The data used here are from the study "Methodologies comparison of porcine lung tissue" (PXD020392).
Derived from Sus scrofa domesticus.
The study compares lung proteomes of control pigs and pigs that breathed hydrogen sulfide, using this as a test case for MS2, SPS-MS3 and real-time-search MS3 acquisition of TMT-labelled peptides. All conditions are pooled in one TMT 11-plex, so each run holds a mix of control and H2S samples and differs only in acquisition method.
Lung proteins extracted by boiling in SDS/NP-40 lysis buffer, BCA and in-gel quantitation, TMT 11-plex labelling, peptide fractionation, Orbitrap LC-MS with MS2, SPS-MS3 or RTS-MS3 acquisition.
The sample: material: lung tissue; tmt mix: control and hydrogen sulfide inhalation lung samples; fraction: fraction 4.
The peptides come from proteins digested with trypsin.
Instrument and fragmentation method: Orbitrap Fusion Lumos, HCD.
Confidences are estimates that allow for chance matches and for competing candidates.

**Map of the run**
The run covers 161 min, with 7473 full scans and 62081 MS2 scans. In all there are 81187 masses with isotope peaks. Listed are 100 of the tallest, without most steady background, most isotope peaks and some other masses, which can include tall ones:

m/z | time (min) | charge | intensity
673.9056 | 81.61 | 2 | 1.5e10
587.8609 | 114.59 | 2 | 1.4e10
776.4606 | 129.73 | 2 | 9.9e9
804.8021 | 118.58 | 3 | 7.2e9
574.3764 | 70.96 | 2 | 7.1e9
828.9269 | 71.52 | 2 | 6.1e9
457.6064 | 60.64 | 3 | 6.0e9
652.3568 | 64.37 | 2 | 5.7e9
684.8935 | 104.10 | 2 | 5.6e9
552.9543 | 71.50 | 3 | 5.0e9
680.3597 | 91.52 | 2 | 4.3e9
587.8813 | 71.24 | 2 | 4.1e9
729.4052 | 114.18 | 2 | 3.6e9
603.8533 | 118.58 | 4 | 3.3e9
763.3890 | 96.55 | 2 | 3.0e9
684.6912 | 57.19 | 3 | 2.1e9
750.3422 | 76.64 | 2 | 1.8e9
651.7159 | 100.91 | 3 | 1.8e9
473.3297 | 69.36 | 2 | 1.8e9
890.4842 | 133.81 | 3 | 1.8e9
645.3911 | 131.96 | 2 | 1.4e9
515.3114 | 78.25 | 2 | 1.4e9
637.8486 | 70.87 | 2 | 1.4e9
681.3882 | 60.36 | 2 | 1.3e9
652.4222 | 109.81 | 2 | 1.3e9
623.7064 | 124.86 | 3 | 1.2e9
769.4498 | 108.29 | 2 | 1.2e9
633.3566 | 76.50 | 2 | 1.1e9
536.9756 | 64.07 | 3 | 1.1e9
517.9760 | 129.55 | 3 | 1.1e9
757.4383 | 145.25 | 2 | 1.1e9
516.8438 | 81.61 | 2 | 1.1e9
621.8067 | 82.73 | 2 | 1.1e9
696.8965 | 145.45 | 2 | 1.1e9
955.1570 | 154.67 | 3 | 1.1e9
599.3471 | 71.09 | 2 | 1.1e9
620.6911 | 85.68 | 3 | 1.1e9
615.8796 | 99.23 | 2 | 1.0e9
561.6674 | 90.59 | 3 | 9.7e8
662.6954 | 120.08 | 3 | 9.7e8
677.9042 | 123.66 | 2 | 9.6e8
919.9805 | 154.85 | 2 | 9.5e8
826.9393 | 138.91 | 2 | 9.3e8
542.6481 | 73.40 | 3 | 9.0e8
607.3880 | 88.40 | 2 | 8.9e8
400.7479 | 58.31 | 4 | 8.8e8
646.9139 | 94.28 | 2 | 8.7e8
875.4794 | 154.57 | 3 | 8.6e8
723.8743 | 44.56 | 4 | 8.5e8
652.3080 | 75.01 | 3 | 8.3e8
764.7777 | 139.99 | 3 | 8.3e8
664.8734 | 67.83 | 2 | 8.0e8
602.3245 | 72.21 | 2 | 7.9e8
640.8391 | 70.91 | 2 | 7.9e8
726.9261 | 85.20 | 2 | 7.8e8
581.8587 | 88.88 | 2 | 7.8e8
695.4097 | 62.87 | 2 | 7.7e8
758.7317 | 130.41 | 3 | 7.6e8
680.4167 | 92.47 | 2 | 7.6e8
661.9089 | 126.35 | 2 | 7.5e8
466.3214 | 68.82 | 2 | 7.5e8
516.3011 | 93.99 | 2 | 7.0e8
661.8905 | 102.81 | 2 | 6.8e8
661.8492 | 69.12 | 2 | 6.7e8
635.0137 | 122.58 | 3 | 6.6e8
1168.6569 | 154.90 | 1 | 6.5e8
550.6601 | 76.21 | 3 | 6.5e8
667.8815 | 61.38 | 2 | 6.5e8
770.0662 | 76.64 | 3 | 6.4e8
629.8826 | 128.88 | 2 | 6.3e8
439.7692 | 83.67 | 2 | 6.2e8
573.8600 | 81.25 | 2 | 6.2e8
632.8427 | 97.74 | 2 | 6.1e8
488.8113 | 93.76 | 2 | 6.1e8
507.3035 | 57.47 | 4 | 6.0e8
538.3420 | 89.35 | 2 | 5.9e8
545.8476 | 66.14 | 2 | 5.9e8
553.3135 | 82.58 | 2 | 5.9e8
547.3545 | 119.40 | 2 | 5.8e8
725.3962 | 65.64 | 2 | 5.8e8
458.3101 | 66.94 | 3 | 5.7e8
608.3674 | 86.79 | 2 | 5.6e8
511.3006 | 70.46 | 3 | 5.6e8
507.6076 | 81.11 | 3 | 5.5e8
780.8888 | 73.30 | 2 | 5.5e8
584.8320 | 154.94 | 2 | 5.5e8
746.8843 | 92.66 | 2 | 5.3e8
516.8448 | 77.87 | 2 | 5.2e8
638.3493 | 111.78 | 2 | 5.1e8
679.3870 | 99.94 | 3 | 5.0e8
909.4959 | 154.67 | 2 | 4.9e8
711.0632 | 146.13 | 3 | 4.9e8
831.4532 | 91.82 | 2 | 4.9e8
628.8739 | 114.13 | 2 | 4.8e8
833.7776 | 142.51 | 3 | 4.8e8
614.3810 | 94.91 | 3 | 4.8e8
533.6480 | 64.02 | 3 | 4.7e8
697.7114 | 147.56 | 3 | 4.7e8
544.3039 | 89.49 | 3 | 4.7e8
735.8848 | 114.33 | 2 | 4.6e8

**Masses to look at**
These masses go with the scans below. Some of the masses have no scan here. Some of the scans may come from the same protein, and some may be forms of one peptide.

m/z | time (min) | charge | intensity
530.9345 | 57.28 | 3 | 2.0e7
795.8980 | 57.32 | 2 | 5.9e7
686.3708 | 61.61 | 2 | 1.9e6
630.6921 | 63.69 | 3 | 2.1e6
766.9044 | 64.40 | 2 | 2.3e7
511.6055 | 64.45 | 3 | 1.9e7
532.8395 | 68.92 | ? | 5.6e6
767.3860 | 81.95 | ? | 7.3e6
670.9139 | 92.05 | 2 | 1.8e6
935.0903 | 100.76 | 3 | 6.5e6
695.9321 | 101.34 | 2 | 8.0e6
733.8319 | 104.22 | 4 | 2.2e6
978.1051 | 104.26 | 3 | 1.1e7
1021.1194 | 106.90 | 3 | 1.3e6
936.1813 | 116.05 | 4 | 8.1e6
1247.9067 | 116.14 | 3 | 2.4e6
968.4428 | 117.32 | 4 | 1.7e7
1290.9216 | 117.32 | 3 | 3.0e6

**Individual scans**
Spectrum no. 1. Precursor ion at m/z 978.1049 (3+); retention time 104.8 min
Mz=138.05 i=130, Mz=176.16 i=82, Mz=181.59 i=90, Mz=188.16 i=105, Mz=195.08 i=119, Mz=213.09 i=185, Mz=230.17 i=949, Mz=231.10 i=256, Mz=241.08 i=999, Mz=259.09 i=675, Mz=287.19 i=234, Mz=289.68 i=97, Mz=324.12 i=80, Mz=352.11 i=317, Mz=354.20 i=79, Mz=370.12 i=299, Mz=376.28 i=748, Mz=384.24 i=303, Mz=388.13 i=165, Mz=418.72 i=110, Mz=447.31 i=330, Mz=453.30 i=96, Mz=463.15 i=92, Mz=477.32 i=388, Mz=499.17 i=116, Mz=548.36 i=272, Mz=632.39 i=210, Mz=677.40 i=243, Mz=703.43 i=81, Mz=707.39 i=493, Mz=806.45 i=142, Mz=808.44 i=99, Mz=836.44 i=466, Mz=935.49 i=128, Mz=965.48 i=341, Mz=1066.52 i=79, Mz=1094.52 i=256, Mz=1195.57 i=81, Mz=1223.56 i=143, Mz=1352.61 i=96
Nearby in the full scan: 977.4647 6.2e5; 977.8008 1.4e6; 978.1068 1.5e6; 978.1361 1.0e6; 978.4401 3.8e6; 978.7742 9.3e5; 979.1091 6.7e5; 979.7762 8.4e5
Match: [+229.1629]-GPPPEEEEEEEEEEEEEEATK[+229.1629]
Match probability: 0.99
From: Heparin binding growth factor (HDGF, A0A8D1LGV3)
Ions assigned: 230.17 (tag ion), 231.10 (internal-EE-CO), 241.08 (internal-EE-H2O), 259.09 (internal-EE), 287.19 (b1), 370.12 (internal-EEE-H2O), 376.28 (y1), 384.24 (b2), 388.13 (internal-EEE), 453.30 (a3), 477.32 (y2), 548.36 (y3), 677.40 (y4), 707.39 (b5), 806.45 (y5), 808.44 (a6), 836.44 (b6), 935.49 (y6), 965.48 (b7), 1066.52 (a8), 1094.52 (b8), 1195.57 (a9), 1223.56 (b9), 1352.61 (b10)

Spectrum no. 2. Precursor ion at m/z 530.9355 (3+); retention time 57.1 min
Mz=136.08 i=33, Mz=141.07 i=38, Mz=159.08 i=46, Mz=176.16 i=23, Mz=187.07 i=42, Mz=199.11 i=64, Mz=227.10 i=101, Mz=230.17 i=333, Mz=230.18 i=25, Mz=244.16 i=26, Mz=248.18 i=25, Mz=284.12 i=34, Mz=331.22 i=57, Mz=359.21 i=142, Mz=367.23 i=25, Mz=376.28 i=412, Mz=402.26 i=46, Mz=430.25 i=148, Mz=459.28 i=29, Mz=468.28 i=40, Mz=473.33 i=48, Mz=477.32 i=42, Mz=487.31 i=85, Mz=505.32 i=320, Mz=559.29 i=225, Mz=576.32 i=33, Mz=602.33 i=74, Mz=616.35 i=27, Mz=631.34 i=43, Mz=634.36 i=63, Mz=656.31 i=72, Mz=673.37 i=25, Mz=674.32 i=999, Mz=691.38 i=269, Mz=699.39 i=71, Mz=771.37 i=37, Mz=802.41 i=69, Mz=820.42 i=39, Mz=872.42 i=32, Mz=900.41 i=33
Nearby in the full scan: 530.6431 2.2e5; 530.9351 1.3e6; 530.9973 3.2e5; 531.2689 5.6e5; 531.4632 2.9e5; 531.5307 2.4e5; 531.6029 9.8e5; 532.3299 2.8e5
Match: [+229.1629]-EAEDPEGEEK[+229.1629]
Match probability: 0.99
From: Heparin binding growth factor (HDGF, A0A8D1LGV3)
Ions assigned: 159.08 (internal-EG-CO), 187.07 (internal-EG), 199.11 (internal-PE-CO), 227.10 (internal-PE), 230.17 (tag ion), 244.16 (y2-H2O^2+), 284.12 (internal-PEG), 331.22 (a1), 359.21 (b1), 376.28 (y1), 402.26 (a2), 430.25 (b2), 487.31 (y2-H2O), 505.32 (y2), 559.29 (b3), 616.35 (y3-H2O), 634.36 (y3), 656.31 (b4-H2O), 673.37 (y4-H2O), 674.32 (b4), 691.38 (y4), 771.37 (b5), 802.41 (y5-H2O), 820.42 (y5), 872.42 (a6), 900.41 (b6)

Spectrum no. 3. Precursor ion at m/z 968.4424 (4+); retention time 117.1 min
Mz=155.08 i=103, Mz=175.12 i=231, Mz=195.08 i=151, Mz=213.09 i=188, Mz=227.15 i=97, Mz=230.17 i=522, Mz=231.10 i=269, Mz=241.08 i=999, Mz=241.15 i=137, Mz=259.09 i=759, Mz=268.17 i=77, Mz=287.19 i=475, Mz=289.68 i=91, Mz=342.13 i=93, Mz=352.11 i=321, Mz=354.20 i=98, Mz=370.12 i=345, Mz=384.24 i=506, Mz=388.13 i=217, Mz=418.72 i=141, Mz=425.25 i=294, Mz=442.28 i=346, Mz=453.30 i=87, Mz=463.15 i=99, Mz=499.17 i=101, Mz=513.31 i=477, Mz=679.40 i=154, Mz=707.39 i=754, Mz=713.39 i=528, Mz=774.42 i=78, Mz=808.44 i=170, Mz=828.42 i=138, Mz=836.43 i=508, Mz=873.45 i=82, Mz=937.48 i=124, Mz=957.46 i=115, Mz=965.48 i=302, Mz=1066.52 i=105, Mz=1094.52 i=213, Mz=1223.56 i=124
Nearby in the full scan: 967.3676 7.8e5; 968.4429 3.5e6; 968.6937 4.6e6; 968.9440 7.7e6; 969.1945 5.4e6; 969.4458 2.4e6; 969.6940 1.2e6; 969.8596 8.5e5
Compared with scan 1, the neutral mass is about 938.45 Da heavier. Shared peaks include that scan's b1, b2, b5, b6, b7, b8 and b9.
Match: [+229.1629]-GPPPEEEEEEEEEEEEEEATK[+229.1629]EDAEAPGIR
Match probability: 0.99
From: Heparin binding growth factor (HDGF, A0A8D1LGV3)
Ions assigned: 155.08 (internal-PG), 175.12 (y1), 230.17 (tag ion), 231.10 (internal-EE-CO), 241.08 (internal-EE-H2O), 259.09 (internal-EE), 268.17 (internal-PGI), 287.19 (b1), 370.12 (internal-EEE-H2O), 384.24 (b2), 388.13 (internal-EEE), 425.25 (y4-NH3), 442.28 (y4), 453.30 (a3), 513.31 (y5), 679.40 (a5), 707.39 (b5), 713.39 (y7), 808.44 (a6), 828.42 (y8), 836.43 (b6), 937.48 (y15^2+), 957.46 (y9), 965.48 (b7), 1066.52 (y17^2+), 1094.52 (b8), 1223.56 (b9)

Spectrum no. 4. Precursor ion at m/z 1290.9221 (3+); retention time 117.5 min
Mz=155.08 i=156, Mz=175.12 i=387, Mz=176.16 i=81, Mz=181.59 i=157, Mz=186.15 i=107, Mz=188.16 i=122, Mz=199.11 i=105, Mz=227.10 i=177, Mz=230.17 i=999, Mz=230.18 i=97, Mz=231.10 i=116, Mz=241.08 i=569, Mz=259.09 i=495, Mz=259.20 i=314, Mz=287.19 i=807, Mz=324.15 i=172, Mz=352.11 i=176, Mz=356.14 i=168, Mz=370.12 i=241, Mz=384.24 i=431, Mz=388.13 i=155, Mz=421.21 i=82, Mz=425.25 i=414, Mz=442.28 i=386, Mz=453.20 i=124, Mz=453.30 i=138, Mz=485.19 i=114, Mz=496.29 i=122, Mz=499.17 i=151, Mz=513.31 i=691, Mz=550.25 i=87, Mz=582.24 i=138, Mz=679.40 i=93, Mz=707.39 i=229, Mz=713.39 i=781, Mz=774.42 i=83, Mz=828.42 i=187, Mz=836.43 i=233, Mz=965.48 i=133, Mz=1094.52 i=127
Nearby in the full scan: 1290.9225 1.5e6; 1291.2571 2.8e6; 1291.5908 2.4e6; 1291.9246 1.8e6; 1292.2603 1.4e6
Same neutral mass as scan 3, in a different charge state and at about the same time. Shared peaks include that scan's b6, b7, b8, y1, y4, y5, y7 and y8.
Match: [+229.1629]-GPPPEEEEEEEEEEEEEEATK[+229.1629]EDAEAPGIR
Match probability: 0.90
From: Heparin binding growth factor (HDGF, A0A8D1LGV3)
Ions assigned: 155.08 (internal-PG), 175.12 (y1), 199.11 (internal-PE-CO), 227.10 (internal-PE), 230.17 (tag ion), 231.10 (internal-EE-CO), 241.08 (internal-EE-H2O), 259.09 (internal-EE), 259.20 (a1), 287.19 (b1), 324.15 (internal-PPE), 356.14 (internal-PEE), 370.12 (internal-EEE-H2O), 384.24 (b2), 388.13 (internal-EEE), 421.21 (internal-PPPE), 425.25 (y4-NH3), 442.28 (y4), 453.20 (internal-PPEE), 453.30 (a3), 485.19 (internal-PEEE), 496.29 (y5-NH3), 513.31 (y5), 550.25 (internal-PPPEE), 582.24 (internal-PPEEE), 679.40 (a5), 707.39 (b5), 713.39 (y7), 828.42 (y8), 836.43 (b6), 965.48 (b7), 1094.52 (b8)

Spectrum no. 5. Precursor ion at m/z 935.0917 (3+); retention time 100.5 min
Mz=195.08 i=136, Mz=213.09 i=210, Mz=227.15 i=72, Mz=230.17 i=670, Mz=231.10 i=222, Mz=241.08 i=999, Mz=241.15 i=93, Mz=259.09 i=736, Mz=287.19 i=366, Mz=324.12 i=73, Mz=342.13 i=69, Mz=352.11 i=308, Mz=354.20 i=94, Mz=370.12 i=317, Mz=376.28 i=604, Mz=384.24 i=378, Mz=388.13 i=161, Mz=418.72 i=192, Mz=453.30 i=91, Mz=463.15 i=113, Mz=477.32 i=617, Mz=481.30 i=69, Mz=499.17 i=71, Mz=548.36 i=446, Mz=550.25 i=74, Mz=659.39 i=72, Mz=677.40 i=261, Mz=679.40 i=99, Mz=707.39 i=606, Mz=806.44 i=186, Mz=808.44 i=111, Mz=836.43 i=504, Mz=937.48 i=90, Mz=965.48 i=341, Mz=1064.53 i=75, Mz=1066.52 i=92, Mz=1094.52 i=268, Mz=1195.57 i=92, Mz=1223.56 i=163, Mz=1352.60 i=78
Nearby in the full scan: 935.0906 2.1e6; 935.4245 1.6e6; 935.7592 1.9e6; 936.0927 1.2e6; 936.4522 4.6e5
Match: [+229.1629]-GPPPEEEEEEEEEEEEEATK[+229.1629]
Match probability: 0.99
From: a variant or close relative of Heparin binding growth factor (HDGF, A0A8D1LGV3)
Ions assigned: 230.17 (tag ion), 231.10 (internal-EE-CO), 241.08 (internal-EE-H2O), 259.09 (internal-EE), 287.19 (b1), 370.12 (internal-EEE-H2O), 376.28 (y1), 384.24 (b2), 388.13 (internal-EEE), 453.30 (a3), 477.32 (y2), 481.30 (b3), 548.36 (y3), 550.25 (internal-PPPEE), 659.39 (y4-H2O), 677.40 (y4), 679.40 (a5), 707.39 (b5), 806.44 (y5), 808.44 (a6), 836.43 (b6), 937.48 (a7), 965.48 (b7), 1064.53 (y7), 1066.52 (a8), 1094.52 (b8), 1195.57 (a9), 1223.56 (b9), 1352.60 (b10)

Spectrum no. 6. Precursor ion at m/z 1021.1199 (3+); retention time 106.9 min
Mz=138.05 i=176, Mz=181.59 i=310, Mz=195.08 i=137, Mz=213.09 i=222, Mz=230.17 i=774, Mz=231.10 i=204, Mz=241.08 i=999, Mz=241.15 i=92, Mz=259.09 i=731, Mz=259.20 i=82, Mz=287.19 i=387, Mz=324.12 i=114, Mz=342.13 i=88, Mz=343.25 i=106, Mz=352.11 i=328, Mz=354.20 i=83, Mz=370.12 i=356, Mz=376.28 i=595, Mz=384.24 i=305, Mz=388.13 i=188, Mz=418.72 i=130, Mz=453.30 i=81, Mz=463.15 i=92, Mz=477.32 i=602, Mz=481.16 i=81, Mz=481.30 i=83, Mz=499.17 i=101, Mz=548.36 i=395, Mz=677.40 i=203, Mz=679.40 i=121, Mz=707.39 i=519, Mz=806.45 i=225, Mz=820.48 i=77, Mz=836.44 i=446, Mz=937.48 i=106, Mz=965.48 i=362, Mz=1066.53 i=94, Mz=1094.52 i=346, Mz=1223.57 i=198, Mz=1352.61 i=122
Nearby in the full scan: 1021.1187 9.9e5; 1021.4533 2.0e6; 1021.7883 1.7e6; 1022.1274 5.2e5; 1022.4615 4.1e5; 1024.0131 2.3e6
Relative to scan 1, this peptide measures about 129.04 Da heavier. Shared peaks include that scan's b1, b2, b5, b6, b7, b8, b9 and b10. Shifted by that mass: scan 1's y3 to 677.40 (y4 here), y4 to 806.45 (y5 here).
Match: [+229.1629]-GPPPEEEEEEEEEEEEEEATK[+229.1629]E
Match probability: 0.99
From: Heparin binding growth factor (HDGF, A0A8D1LGV3)
Ions assigned: 230.17 (tag ion), 259.20 (a1), 287.19 (b1), 370.12 (internal-EEE-H2O), 384.24 (b2), 388.13 (internal-EEE), 453.30 (a3), 481.30 (b3), 677.40 (y4), 679.40 (a5), 707.39 (b5), 806.45 (y5), 836.44 (b6), 937.48 (a7), 965.48 (b7), 1066.53 (a8), 1094.52 (b8), 1223.57 (b9), 1352.61 (b10)

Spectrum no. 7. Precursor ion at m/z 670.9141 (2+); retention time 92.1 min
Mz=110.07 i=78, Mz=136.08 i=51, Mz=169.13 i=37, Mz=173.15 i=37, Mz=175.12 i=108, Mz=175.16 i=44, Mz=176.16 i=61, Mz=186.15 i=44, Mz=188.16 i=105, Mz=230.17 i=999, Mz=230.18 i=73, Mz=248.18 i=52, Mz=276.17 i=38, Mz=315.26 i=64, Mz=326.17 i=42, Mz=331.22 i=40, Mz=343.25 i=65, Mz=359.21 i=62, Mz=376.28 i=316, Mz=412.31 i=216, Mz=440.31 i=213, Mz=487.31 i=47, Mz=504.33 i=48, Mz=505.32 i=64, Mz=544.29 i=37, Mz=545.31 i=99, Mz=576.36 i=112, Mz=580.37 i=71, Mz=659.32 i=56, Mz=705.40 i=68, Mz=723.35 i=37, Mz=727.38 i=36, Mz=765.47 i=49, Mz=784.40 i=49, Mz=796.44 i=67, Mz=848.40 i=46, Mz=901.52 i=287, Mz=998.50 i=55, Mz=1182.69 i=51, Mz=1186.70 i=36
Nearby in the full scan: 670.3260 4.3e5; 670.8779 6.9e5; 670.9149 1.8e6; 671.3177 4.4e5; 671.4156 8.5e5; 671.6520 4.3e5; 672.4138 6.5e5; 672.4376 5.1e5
Match: [+229.1629]-PLPVEAEK[+229.1629]
Match probability: 0.99
From: Heparin binding growth factor (HDGF, A0A8D1LGV3)
Ions assigned: 230.17 (tag ion), 326.17 (internal-PVE), 376.28 (y1), 412.31 (a2), 440.31 (b2), 487.31 (y2-H2O), 505.32 (y2), 576.36 (y3), 705.40 (y4), 765.47 (b5), 901.52 (y6)

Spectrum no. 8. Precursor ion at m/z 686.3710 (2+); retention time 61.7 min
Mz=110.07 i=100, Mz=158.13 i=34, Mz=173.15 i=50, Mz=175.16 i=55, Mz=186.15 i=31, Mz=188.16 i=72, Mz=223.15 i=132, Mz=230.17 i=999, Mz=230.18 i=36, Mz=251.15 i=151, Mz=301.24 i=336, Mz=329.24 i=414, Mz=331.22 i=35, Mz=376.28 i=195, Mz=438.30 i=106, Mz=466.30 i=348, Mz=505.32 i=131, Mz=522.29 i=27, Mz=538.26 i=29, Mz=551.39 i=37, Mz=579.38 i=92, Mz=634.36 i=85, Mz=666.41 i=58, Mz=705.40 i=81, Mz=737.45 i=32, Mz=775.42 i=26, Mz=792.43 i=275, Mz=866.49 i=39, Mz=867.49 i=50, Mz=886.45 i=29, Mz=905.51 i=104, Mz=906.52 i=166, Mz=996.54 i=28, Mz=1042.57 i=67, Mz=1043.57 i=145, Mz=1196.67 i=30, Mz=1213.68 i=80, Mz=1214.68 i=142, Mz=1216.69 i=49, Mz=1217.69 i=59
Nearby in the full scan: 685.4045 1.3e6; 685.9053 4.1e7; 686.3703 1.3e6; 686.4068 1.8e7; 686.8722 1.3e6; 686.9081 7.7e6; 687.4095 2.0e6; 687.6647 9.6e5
Match: [+229.1629]-TVYC[+57.0215]ENK[+229.1629]
Match probability: 0.90
From: Selenoprotein P (A0A8D0JG79)
Ions assigned: 230.17 (tag ion), 331.22 (b1), 376.28 (y1)
Apparently also in the isolation window: [+229.1629]-VHLSAEEK[+229.1629] (2+), giving 466.30 (b2), 505.32 (y2), 579.38 (b3), 634.36 (y3), 666.41 (b4), 705.40 (y4), 737.45 (b5), 792.43 (y5), 866.49 (b6), 905.51 (y6), 1042.57 (y7)

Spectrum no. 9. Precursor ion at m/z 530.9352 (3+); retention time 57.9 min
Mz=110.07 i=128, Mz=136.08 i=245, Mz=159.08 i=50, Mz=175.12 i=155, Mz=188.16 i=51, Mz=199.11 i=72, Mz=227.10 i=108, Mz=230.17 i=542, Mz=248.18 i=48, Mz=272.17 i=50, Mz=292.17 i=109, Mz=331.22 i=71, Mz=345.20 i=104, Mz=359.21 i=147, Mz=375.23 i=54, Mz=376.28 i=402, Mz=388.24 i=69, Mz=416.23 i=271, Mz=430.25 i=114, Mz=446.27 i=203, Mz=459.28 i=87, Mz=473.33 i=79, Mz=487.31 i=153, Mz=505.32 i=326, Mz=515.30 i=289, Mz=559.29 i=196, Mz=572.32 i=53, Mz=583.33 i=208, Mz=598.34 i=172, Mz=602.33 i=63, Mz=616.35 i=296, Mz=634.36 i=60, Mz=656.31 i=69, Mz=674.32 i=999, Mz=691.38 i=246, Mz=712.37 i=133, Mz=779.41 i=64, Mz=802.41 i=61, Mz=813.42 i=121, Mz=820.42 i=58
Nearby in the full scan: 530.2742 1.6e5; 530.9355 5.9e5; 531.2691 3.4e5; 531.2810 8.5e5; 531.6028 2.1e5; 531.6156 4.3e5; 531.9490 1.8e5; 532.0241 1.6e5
The same precursor as scan 2. Recurring here: scan 2's b2, b3, b4, y1, y2, y3, y4 and y5.
Match: [+229.1629]-EAEDPEGEEK[+229.1629]
Match probability: 0.99
From: Heparin binding growth factor (HDGF, A0A8D1LGV3)
Ions assigned: 199.11 (internal-PE-CO), 227.10 (internal-PE), 230.17 (tag ion), 331.22 (a1), 359.21 (b1), 376.28 (y1), 430.25 (b2), 487.31 (y2-H2O), 505.32 (y2), 559.29 (b3), 616.35 (y3-H2O), 634.36 (y3), 656.31 (b4-H2O), 674.32 (b4), 691.38 (y4), 802.41 (y5-H2O), 820.42 (y5)

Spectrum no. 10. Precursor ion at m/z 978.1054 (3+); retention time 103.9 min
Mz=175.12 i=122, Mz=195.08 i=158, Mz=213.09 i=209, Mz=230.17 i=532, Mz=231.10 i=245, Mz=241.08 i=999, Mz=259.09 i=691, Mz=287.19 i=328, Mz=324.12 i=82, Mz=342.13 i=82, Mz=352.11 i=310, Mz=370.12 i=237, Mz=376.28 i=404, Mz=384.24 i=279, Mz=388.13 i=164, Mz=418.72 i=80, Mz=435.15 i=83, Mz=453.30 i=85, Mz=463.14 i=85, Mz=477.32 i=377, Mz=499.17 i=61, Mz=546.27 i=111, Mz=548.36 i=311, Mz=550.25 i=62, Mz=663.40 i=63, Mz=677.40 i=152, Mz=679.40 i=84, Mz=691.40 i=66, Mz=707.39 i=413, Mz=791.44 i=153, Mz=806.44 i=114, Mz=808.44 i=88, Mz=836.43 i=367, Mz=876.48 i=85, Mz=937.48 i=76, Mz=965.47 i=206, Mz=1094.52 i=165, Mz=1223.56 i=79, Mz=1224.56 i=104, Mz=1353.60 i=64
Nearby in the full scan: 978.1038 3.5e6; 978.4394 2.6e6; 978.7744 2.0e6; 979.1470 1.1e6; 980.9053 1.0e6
The same precursor as scan 1. Recurring here: that scan's b7, b8, b9, y1, y2, y3, y4 and y5.
Match: [+229.1629]-GPPPEEEEEEEEEEEEEEATK[+229.1629]
Match probability: 0.99
From: Heparin binding growth factor (HDGF, A0A8D1LGV3)
Ions assigned: 230.17 (tag ion), 287.19 (b1), 370.12 (internal-EEE-H2O), 376.28 (y1), 384.24 (b2), 388.13 (internal-EEE), 453.30 (a3), 477.32 (y2), 548.36 (y3), 550.25 (internal-PPPEE), 677.40 (y4), 679.40 (a5), 707.39 (b5), 806.44 (y5), 808.44 (a6), 836.43 (b6), 937.48 (a7), 965.47 (b7), 1094.52 (b8), 1223.56 (b9), 1224.56 (b9 M+1)

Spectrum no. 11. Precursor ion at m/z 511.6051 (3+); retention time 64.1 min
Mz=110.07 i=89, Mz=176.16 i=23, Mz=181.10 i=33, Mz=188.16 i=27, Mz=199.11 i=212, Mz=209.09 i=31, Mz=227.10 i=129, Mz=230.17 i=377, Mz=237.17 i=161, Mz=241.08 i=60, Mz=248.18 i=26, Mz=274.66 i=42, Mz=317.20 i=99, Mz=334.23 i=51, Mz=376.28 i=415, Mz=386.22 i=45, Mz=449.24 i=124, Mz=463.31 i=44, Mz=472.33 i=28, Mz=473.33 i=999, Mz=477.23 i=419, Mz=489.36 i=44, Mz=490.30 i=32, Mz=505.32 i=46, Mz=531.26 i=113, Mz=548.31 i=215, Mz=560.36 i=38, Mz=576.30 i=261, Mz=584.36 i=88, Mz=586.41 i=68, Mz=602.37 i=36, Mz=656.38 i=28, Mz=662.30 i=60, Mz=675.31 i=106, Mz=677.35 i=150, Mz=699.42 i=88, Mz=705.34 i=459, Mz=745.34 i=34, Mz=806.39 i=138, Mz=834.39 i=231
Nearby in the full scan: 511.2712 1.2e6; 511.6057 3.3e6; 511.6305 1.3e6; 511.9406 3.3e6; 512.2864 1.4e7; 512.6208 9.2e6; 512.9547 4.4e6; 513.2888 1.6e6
Match: [+229.1629]-SC[+57.0215]VEEPEPK[+229.1629]
Match probability: 0.99
From: Heparin binding growth factor (HDGF, A0A8D1LGV3)
Ions assigned: 199.11 (internal-EP-CO), 209.09 (internal-EP-H2O), 227.10 (internal-EP), 230.17 (tag ion), 237.17 (y2^2+), 317.20 (b1), 376.28 (y1), 449.24 (a2), 473.33 (y2), 477.23 (b2), 548.31 (a3), 576.30 (b3), 584.36 (y3-H2O), 602.37 (y3), 677.35 (a4), 699.42 (y4), 705.34 (b4), 806.39 (a5), 834.39 (b5)

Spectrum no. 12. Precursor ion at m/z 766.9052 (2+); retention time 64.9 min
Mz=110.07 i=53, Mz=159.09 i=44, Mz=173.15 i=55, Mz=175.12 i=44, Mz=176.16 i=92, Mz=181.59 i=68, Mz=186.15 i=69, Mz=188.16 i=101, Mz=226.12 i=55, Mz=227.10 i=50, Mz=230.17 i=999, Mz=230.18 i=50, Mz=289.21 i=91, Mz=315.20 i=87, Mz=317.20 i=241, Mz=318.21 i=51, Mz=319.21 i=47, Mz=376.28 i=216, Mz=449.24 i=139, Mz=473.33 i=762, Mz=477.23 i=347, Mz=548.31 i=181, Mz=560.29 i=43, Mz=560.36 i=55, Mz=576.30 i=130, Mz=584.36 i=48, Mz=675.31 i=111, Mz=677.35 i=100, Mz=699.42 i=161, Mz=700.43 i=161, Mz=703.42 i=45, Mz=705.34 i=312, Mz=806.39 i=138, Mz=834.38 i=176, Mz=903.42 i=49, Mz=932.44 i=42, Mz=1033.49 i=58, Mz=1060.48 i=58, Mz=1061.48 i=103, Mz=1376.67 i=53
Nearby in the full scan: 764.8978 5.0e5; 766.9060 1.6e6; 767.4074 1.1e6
The same neutral mass as scan 11, at another charge. Recurring here: scan 11's b1, b2, b3, b4, b5, y1, y2 and y4.
Match: [+229.1629]-SC[+57.0215]VEEPEPK[+229.1629]
Match probability: 0.99
From: Heparin binding growth factor (HDGF, A0A8D1LGV3)
Ions assigned: 227.10 (internal-EP), 230.17 (tag ion), 289.21 (a1), 317.20 (b1), 376.28 (y1), 449.24 (a2), 473.33 (y2), 477.23 (b2), 548.31 (a3), 576.30 (b3), 584.36 (y3-H2O), 677.35 (a4), 699.42 (y4), 705.34 (b4), 806.39 (a5), 834.38 (b5), 1060.48 (b7)

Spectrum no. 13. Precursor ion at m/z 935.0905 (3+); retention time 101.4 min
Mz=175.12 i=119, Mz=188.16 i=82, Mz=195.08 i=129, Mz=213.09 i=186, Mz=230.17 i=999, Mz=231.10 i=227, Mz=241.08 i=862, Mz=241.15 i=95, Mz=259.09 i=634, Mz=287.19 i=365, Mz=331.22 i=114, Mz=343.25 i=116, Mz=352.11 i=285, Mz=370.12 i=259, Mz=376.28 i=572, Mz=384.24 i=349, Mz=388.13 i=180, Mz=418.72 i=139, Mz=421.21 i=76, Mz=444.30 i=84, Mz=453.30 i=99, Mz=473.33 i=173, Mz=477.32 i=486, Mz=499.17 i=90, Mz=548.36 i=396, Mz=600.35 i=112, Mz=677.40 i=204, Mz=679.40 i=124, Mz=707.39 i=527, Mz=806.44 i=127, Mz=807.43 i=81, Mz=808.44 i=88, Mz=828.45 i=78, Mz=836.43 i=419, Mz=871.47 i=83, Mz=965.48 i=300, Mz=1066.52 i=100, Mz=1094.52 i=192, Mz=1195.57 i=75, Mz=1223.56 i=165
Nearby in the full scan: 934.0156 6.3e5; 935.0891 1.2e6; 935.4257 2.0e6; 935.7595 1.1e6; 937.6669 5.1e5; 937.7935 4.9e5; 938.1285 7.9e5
Same precursor as scan 5. Recurring here: that scan's b7, b8, b9, y1, y2, y3, y4 and y5.
Match: [+229.1629]-GPPPEEEEEEEEEEEEEATK[+229.1629]
Match probability: 0.99
From: a variant or close relative of Heparin binding growth factor (HDGF, A0A8D1LGV3)
Ions assigned: 230.17 (tag ion), 231.10 (internal-EE-CO), 241.08 (internal-EE-H2O), 259.09 (internal-EE), 287.19 (b1), 370.12 (internal-EEE-H2O), 376.28 (y1), 384.24 (b2), 388.13 (internal-EEE), 421.21 (internal-PPPE), 453.30 (a3), 477.32 (y2), 548.36 (y3), 677.40 (y4), 679.40 (a5), 707.39 (b5), 806.44 (y5), 808.44 (a6), 836.43 (b6), 965.48 (b7), 1066.52 (a8), 1094.52 (b8), 1195.57 (a9), 1223.56 (b9)

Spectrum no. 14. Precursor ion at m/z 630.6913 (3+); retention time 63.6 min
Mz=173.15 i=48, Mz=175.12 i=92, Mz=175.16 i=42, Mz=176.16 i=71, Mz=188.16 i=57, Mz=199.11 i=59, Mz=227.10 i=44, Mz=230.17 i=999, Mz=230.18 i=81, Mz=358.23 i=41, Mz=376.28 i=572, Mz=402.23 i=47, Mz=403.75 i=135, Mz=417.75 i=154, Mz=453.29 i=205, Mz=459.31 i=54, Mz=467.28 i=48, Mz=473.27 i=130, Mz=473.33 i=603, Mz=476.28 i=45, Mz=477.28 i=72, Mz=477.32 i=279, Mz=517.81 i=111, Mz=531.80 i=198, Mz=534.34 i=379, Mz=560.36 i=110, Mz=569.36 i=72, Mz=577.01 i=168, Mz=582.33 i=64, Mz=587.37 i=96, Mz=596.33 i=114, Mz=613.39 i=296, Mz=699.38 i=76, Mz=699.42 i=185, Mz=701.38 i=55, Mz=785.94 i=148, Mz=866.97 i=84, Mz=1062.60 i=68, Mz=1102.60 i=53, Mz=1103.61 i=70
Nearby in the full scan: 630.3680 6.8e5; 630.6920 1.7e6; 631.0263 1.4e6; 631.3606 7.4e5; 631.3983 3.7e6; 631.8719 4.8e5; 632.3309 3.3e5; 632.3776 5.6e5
Relative to scan 12, the neutral mass is about 357.26 Da heavier. Shared peaks include that scan's y1, y2 and y4. Shifted by that mass: that scan's b4 to 1062.60 (b5 here).
Match: [+229.1629]-K[+229.1629]SC[+57.0215]VEEPEPK[+229.1629]
Match probability: 0.99
From: Heparin binding growth factor (HDGF, A0A8D1LGV3)
Ions assigned: 230.17 (tag ion), 376.28 (y1), 417.75 (b3^2+), 467.28 (b4^2+), 473.33 (y2), 531.80 (b5^2+), 596.33 (b6^2+), 699.42 (y4), 1062.60 (b5)

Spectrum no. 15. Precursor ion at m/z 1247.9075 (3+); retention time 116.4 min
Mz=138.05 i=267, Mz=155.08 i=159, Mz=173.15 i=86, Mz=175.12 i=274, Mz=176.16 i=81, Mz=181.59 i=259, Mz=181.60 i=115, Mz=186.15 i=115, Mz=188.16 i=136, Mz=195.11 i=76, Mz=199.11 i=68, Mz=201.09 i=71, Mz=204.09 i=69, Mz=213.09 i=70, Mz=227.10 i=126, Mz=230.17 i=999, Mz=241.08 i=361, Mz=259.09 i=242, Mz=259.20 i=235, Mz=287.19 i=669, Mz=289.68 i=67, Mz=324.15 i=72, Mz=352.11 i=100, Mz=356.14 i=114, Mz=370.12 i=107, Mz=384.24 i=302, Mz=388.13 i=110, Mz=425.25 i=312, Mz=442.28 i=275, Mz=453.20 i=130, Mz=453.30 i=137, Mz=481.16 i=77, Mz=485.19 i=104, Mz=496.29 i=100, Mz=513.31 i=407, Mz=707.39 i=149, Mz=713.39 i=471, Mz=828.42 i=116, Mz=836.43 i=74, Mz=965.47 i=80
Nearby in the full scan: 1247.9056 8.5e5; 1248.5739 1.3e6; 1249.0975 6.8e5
Relative to scan 5, the neutral mass is about 938.45 Da heavier. The peaks in common include scan 5's b1, b2, b5, b6 and b7.
Match: [+229.1629]-GPPPEEEEEEEEEEEEEATK[+229.1629]EDAEAPGIR
Match probability: 0.90
From: a variant or close relative of Heparin binding growth factor (HDGF, A0A8D1LGV3)
Ions assigned: 155.08 (internal-PG), 175.12 (y1), 195.11 (internal-PP), 199.11 (internal-PE-CO), 201.09 (internal-EA), 227.10 (internal-PE), 230.17 (tag ion), 241.08 (internal-EE-H2O), 259.09 (internal-EE), 259.20 (a1), 287.19 (b1), 324.15 (internal-PPE), 356.14 (internal-PEE), 370.12 (internal-EEE-H2O), 384.24 (b2), 388.13 (internal-EEE), 425.25 (y4-NH3), 442.28 (y4), 453.20 (internal-PPEE), 453.30 (a3), 485.19 (internal-PEEE), 496.29 (y5-NH3), 513.31 (y5), 707.39 (b5), 713.39 (y7), 828.42 (y8), 836.43 (b6), 965.47 (b7)

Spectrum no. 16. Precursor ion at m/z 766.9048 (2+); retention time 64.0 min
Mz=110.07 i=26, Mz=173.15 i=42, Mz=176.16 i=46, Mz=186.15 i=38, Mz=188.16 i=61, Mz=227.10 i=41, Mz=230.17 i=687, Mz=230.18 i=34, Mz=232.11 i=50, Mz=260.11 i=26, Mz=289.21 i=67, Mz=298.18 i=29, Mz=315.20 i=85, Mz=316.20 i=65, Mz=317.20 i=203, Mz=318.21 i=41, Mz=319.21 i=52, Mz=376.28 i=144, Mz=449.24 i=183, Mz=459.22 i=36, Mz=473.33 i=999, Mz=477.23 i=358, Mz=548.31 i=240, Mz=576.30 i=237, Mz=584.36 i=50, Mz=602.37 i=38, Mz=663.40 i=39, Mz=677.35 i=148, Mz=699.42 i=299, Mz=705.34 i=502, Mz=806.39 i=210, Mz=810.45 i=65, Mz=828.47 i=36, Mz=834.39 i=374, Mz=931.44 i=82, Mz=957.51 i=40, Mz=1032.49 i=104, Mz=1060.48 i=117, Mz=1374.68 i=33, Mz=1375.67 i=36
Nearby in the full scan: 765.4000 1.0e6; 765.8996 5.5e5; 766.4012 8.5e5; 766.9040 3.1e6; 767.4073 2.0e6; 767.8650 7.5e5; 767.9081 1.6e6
Same precursor as scan 12. The peaks in common include scan 12's b2, b3, b4, b5, b7, y1, y2 and y4.
Match: [+229.1629]-SC[+57.0215]VEEPEPK[+229.1629]
Match probability: 0.99
From: Heparin binding growth factor (HDGF, A0A8D1LGV3)
Ions assigned: 227.10 (internal-EP), 230.17 (tag ion), 232.11 (internal-C[+57.0215]V-CO), 260.11 (internal-C[+57.0215]V), 289.21 (a1), 317.20 (b1), 376.28 (y1), 449.24 (a2), 459.22 (b2-H2O), 473.33 (y2), 477.23 (b2), 548.31 (a3), 576.30 (b3), 584.36 (y3-H2O), 602.37 (y3), 677.35 (a4), 699.42 (y4), 705.34 (b4), 806.39 (a5), 810.45 (y5-H2O), 828.47 (y5), 834.39 (b5), 931.44 (b6), 957.51 (y6), 1032.49 (a7), 1060.48 (b7)

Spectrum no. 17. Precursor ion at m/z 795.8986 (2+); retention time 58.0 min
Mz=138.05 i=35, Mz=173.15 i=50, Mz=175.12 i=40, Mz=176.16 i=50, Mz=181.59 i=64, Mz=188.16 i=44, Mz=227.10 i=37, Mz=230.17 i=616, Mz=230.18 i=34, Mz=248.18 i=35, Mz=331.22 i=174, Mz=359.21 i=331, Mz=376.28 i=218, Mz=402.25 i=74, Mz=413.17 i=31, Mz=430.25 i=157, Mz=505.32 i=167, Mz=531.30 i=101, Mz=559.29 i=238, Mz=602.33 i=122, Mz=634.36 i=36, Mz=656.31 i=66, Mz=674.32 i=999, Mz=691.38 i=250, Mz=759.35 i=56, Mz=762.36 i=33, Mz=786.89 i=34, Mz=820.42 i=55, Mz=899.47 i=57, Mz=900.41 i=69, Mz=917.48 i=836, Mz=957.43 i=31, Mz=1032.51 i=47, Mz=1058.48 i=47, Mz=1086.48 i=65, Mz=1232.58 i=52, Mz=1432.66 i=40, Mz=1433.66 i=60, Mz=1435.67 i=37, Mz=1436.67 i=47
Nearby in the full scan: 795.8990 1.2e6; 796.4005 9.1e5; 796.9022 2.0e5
The same neutral mass as scan 9, in a different charge state and at about the same time. Recurring here: that scan's b2, b3, b4, y1, y2, y3, y4 and y5.
Match: [+229.1629]-EAEDPEGEEK[+229.1629]
Match probability: 0.99
From: Heparin binding growth factor (HDGF, A0A8D1LGV3)
Ions assigned: 227.10 (internal-PE), 230.17 (tag ion), 331.22 (a1), 359.21 (b1), 376.28 (y1), 402.25 (a2), 413.17 (internal-AEDP), 430.25 (b2), 505.32 (y2), 531.30 (a3), 559.29 (b3), 634.36 (y3), 656.31 (b4-H2O), 674.32 (b4), 691.38 (y4), 786.89 (p-H2O^2+), 820.42 (y5), 899.47 (y6-H2O), 900.41 (b6), 917.48 (y6), 957.43 (b7), 1032.51 (y7), 1058.48 (a8), 1086.48 (b8), 1232.58 (y9)

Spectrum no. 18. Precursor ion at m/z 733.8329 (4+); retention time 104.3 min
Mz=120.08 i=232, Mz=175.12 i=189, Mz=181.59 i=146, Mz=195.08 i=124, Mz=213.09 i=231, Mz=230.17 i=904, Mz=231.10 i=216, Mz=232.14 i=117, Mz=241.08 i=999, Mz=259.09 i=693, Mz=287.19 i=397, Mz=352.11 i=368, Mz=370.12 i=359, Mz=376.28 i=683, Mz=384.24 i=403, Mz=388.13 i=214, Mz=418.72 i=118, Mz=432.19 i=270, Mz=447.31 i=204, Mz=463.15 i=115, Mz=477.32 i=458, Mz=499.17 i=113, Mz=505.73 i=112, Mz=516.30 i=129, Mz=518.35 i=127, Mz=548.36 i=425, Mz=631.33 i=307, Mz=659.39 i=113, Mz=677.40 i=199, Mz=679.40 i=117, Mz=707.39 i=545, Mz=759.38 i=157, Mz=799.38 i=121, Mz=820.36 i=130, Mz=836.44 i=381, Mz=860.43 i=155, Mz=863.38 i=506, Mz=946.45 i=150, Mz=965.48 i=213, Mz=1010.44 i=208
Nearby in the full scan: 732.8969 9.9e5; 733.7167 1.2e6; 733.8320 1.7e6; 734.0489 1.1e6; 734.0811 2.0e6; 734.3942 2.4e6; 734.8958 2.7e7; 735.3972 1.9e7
Same neutral mass as scan 10, in a different charge state and at about the same time. Shared peaks include scan 10's b2, b5, b6, b7, y1, y2, y3 and y4.
Match: [+229.1629]-GPPPEEEEEEEEEEEEEEATK[+229.1629]
Match probability: 0.90
From: Heparin binding growth factor (HDGF, A0A8D1LGV3)
Ions assigned: 230.17 (tag ion), 287.19 (b1), 370.12 (internal-EEE-H2O), 376.28 (y1), 384.24 (b2), 388.13 (internal-EEE), 477.32 (y2), 548.36 (y3), 659.39 (y4-H2O), 677.40 (y4), 679.40 (a5), 707.39 (b5), 836.44 (b6), 965.48 (b7)
Apparently also in the isolation window: [+229.1629]-TNADQTMC[+57.0215]LDINEC[+57.0215]ER (3+), giving 175.12 (y1), 516.30 (b3), 631.33 (b4), 759.38 (b5), 820.36 (y6), 860.43 (b6)

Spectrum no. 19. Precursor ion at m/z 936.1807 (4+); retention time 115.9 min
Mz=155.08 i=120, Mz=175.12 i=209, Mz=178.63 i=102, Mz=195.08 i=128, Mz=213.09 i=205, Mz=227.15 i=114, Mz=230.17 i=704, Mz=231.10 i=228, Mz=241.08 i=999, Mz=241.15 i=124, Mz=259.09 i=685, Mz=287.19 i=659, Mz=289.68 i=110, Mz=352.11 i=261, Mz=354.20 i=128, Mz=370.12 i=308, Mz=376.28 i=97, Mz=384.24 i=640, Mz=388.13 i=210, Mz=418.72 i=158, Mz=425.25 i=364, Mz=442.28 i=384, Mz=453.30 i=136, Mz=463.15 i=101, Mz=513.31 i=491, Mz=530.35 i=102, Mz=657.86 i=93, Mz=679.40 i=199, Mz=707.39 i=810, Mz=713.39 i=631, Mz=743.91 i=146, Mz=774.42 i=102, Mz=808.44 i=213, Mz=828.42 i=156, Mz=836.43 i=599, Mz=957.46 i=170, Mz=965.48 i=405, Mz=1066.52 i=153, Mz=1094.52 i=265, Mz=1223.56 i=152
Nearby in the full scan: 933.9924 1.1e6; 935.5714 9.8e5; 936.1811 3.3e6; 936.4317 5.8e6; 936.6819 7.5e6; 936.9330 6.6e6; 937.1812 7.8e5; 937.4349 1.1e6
Same neutral mass as scan 15, at another charge and at about the same time. Shared peaks include that scan's b5, b6, b7, y1, y4, y5, y7 and y8.
Match: [+229.1629]-GPPPEEEEEEEEEEEEEATK[+229.1629]EDAEAPGIR
Match probability: 0.99
From: a variant or close relative of Heparin binding growth factor (HDGF, A0A8D1LGV3)
Ions assigned: 155.08 (internal-PG), 175.12 (y1), 230.17 (tag ion), 231.10 (internal-EE-CO), 241.08 (internal-EE-H2O), 259.09 (internal-EE), 287.19 (b1), 370.12 (internal-EEE-H2O), 384.24 (b2), 388.13 (internal-EEE), 425.25 (y4-NH3), 442.28 (y4), 453.30 (a3), 513.31 (y5), 530.35 (internal-ATK[+229.1629]), 657.86 (y10^2+), 679.40 (a5), 707.39 (b5), 713.39 (y7), 743.91 (y12^2+), 808.44 (a6), 828.42 (y8), 836.43 (b6), 957.46 (y9), 965.48 (b7), 1066.52 (y17^2+), 1094.52 (b8), 1223.56 (b9)

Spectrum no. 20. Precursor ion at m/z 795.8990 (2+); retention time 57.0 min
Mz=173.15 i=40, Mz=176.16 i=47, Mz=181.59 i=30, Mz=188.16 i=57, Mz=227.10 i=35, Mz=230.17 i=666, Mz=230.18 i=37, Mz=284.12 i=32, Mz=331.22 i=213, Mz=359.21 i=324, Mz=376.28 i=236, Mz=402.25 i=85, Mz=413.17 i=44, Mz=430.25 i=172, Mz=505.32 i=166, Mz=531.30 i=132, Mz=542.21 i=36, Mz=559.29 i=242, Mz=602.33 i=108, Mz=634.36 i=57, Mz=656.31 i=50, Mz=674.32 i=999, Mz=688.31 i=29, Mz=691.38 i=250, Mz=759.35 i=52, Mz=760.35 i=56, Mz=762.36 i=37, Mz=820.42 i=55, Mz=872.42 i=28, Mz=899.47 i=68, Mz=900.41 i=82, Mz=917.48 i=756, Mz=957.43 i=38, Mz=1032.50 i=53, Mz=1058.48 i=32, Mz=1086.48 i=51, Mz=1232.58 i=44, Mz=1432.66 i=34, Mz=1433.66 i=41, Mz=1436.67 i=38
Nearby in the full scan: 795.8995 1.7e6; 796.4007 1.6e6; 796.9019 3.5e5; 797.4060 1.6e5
The same neutral mass as scan 9, at another charge. Shared peaks include scan 9's b2, b3, b4, y1, y2, y3, y4 and y5.
Match: [+229.1629]-EAEDPEGEEK[+229.1629]
Match probability: 0.99
From: Heparin binding growth factor (HDGF, A0A8D1LGV3)
Ions assigned: 227.10 (internal-PE), 230.17 (tag ion), 284.12 (internal-PEG), 331.22 (a1), 359.21 (b1), 376.28 (y1), 402.25 (a2), 413.17 (internal-AEDP), 430.25 (b2), 505.32 (y2), 531.30 (a3), 542.21 (internal-PEGEE), 559.29 (b3), 634.36 (y3), 656.31 (b4-H2O), 674.32 (b4), 691.38 (y4), 820.42 (y5), 872.42 (a6), 899.47 (y6-H2O), 900.41 (b6), 917.48 (y6), 957.43 (b7), 1032.50 (y7), 1058.48 (a8), 1086.48 (b8), 1232.58 (y9)

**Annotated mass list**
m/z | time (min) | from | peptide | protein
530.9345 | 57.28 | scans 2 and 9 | [+229.1629]-EAEDPEGEEK[+229.1629] | HDGF
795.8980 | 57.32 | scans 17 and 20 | [+229.1629]-EAEDPEGEEK[+229.1629] | HDGF
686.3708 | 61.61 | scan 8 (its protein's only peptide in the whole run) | [+229.1629]-TVYC[+57.0215]ENK[+229.1629] | Selenoprotein P (A0A8D0JG79) (rests on one peptide)
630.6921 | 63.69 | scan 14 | [+229.1629]-K[+229.1629]SC[+57.0215]VEEPEPK[+229.1629] | HDGF
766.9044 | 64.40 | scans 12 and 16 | [+229.1629]-SC[+57.0215]VEEPEPK[+229.1629] | HDGF
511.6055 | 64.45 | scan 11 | [+229.1629]-SC[+57.0215]VEEPEPK[+229.1629] | HDGF
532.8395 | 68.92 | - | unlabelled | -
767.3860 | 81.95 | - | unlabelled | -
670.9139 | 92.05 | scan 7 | [+229.1629]-PLPVEAEK[+229.1629] | HDGF
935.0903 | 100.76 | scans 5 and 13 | [+229.1629]-GPPPEEEEEEEEEEEEEATK[+229.1629] | a variant or close relative of HDGF
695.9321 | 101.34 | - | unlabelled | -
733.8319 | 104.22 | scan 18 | [+229.1629]-GPPPEEEEEEEEEEEEEEATK[+229.1629] | HDGF
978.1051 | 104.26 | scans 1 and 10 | [+229.1629]-GPPPEEEEEEEEEEEEEEATK[+229.1629] | HDGF
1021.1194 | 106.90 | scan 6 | [+229.1629]-GPPPEEEEEEEEEEEEEEATK[+229.1629]E | HDGF
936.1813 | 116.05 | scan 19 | [+229.1629]-GPPPEEEEEEEEEEEEEATK[+229.1629]EDAEAPGIR | a variant or close relative of HDGF
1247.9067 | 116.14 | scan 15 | [+229.1629]-GPPPEEEEEEEEEEEEEATK[+229.1629]EDAEAPGIR | a variant or close relative of HDGF
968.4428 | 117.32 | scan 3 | [+229.1629]-GPPPEEEEEEEEEEEEEEATK[+229.1629]EDAEAPGIR | HDGF
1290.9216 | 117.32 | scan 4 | [+229.1629]-GPPPEEEEEEEEEEEEEEATK[+229.1629]EDAEAPGIR | HDGF

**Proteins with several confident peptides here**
- Scans 1, 2, 3, 4, 5, 6, 7, 9, 10, 11, 12, 13, 14, 15, 16, 17, 18, 19 and 20: 9 peptides of Heparin binding growth factor (HDGF, A0A8D1LGV3) or of its close relatives.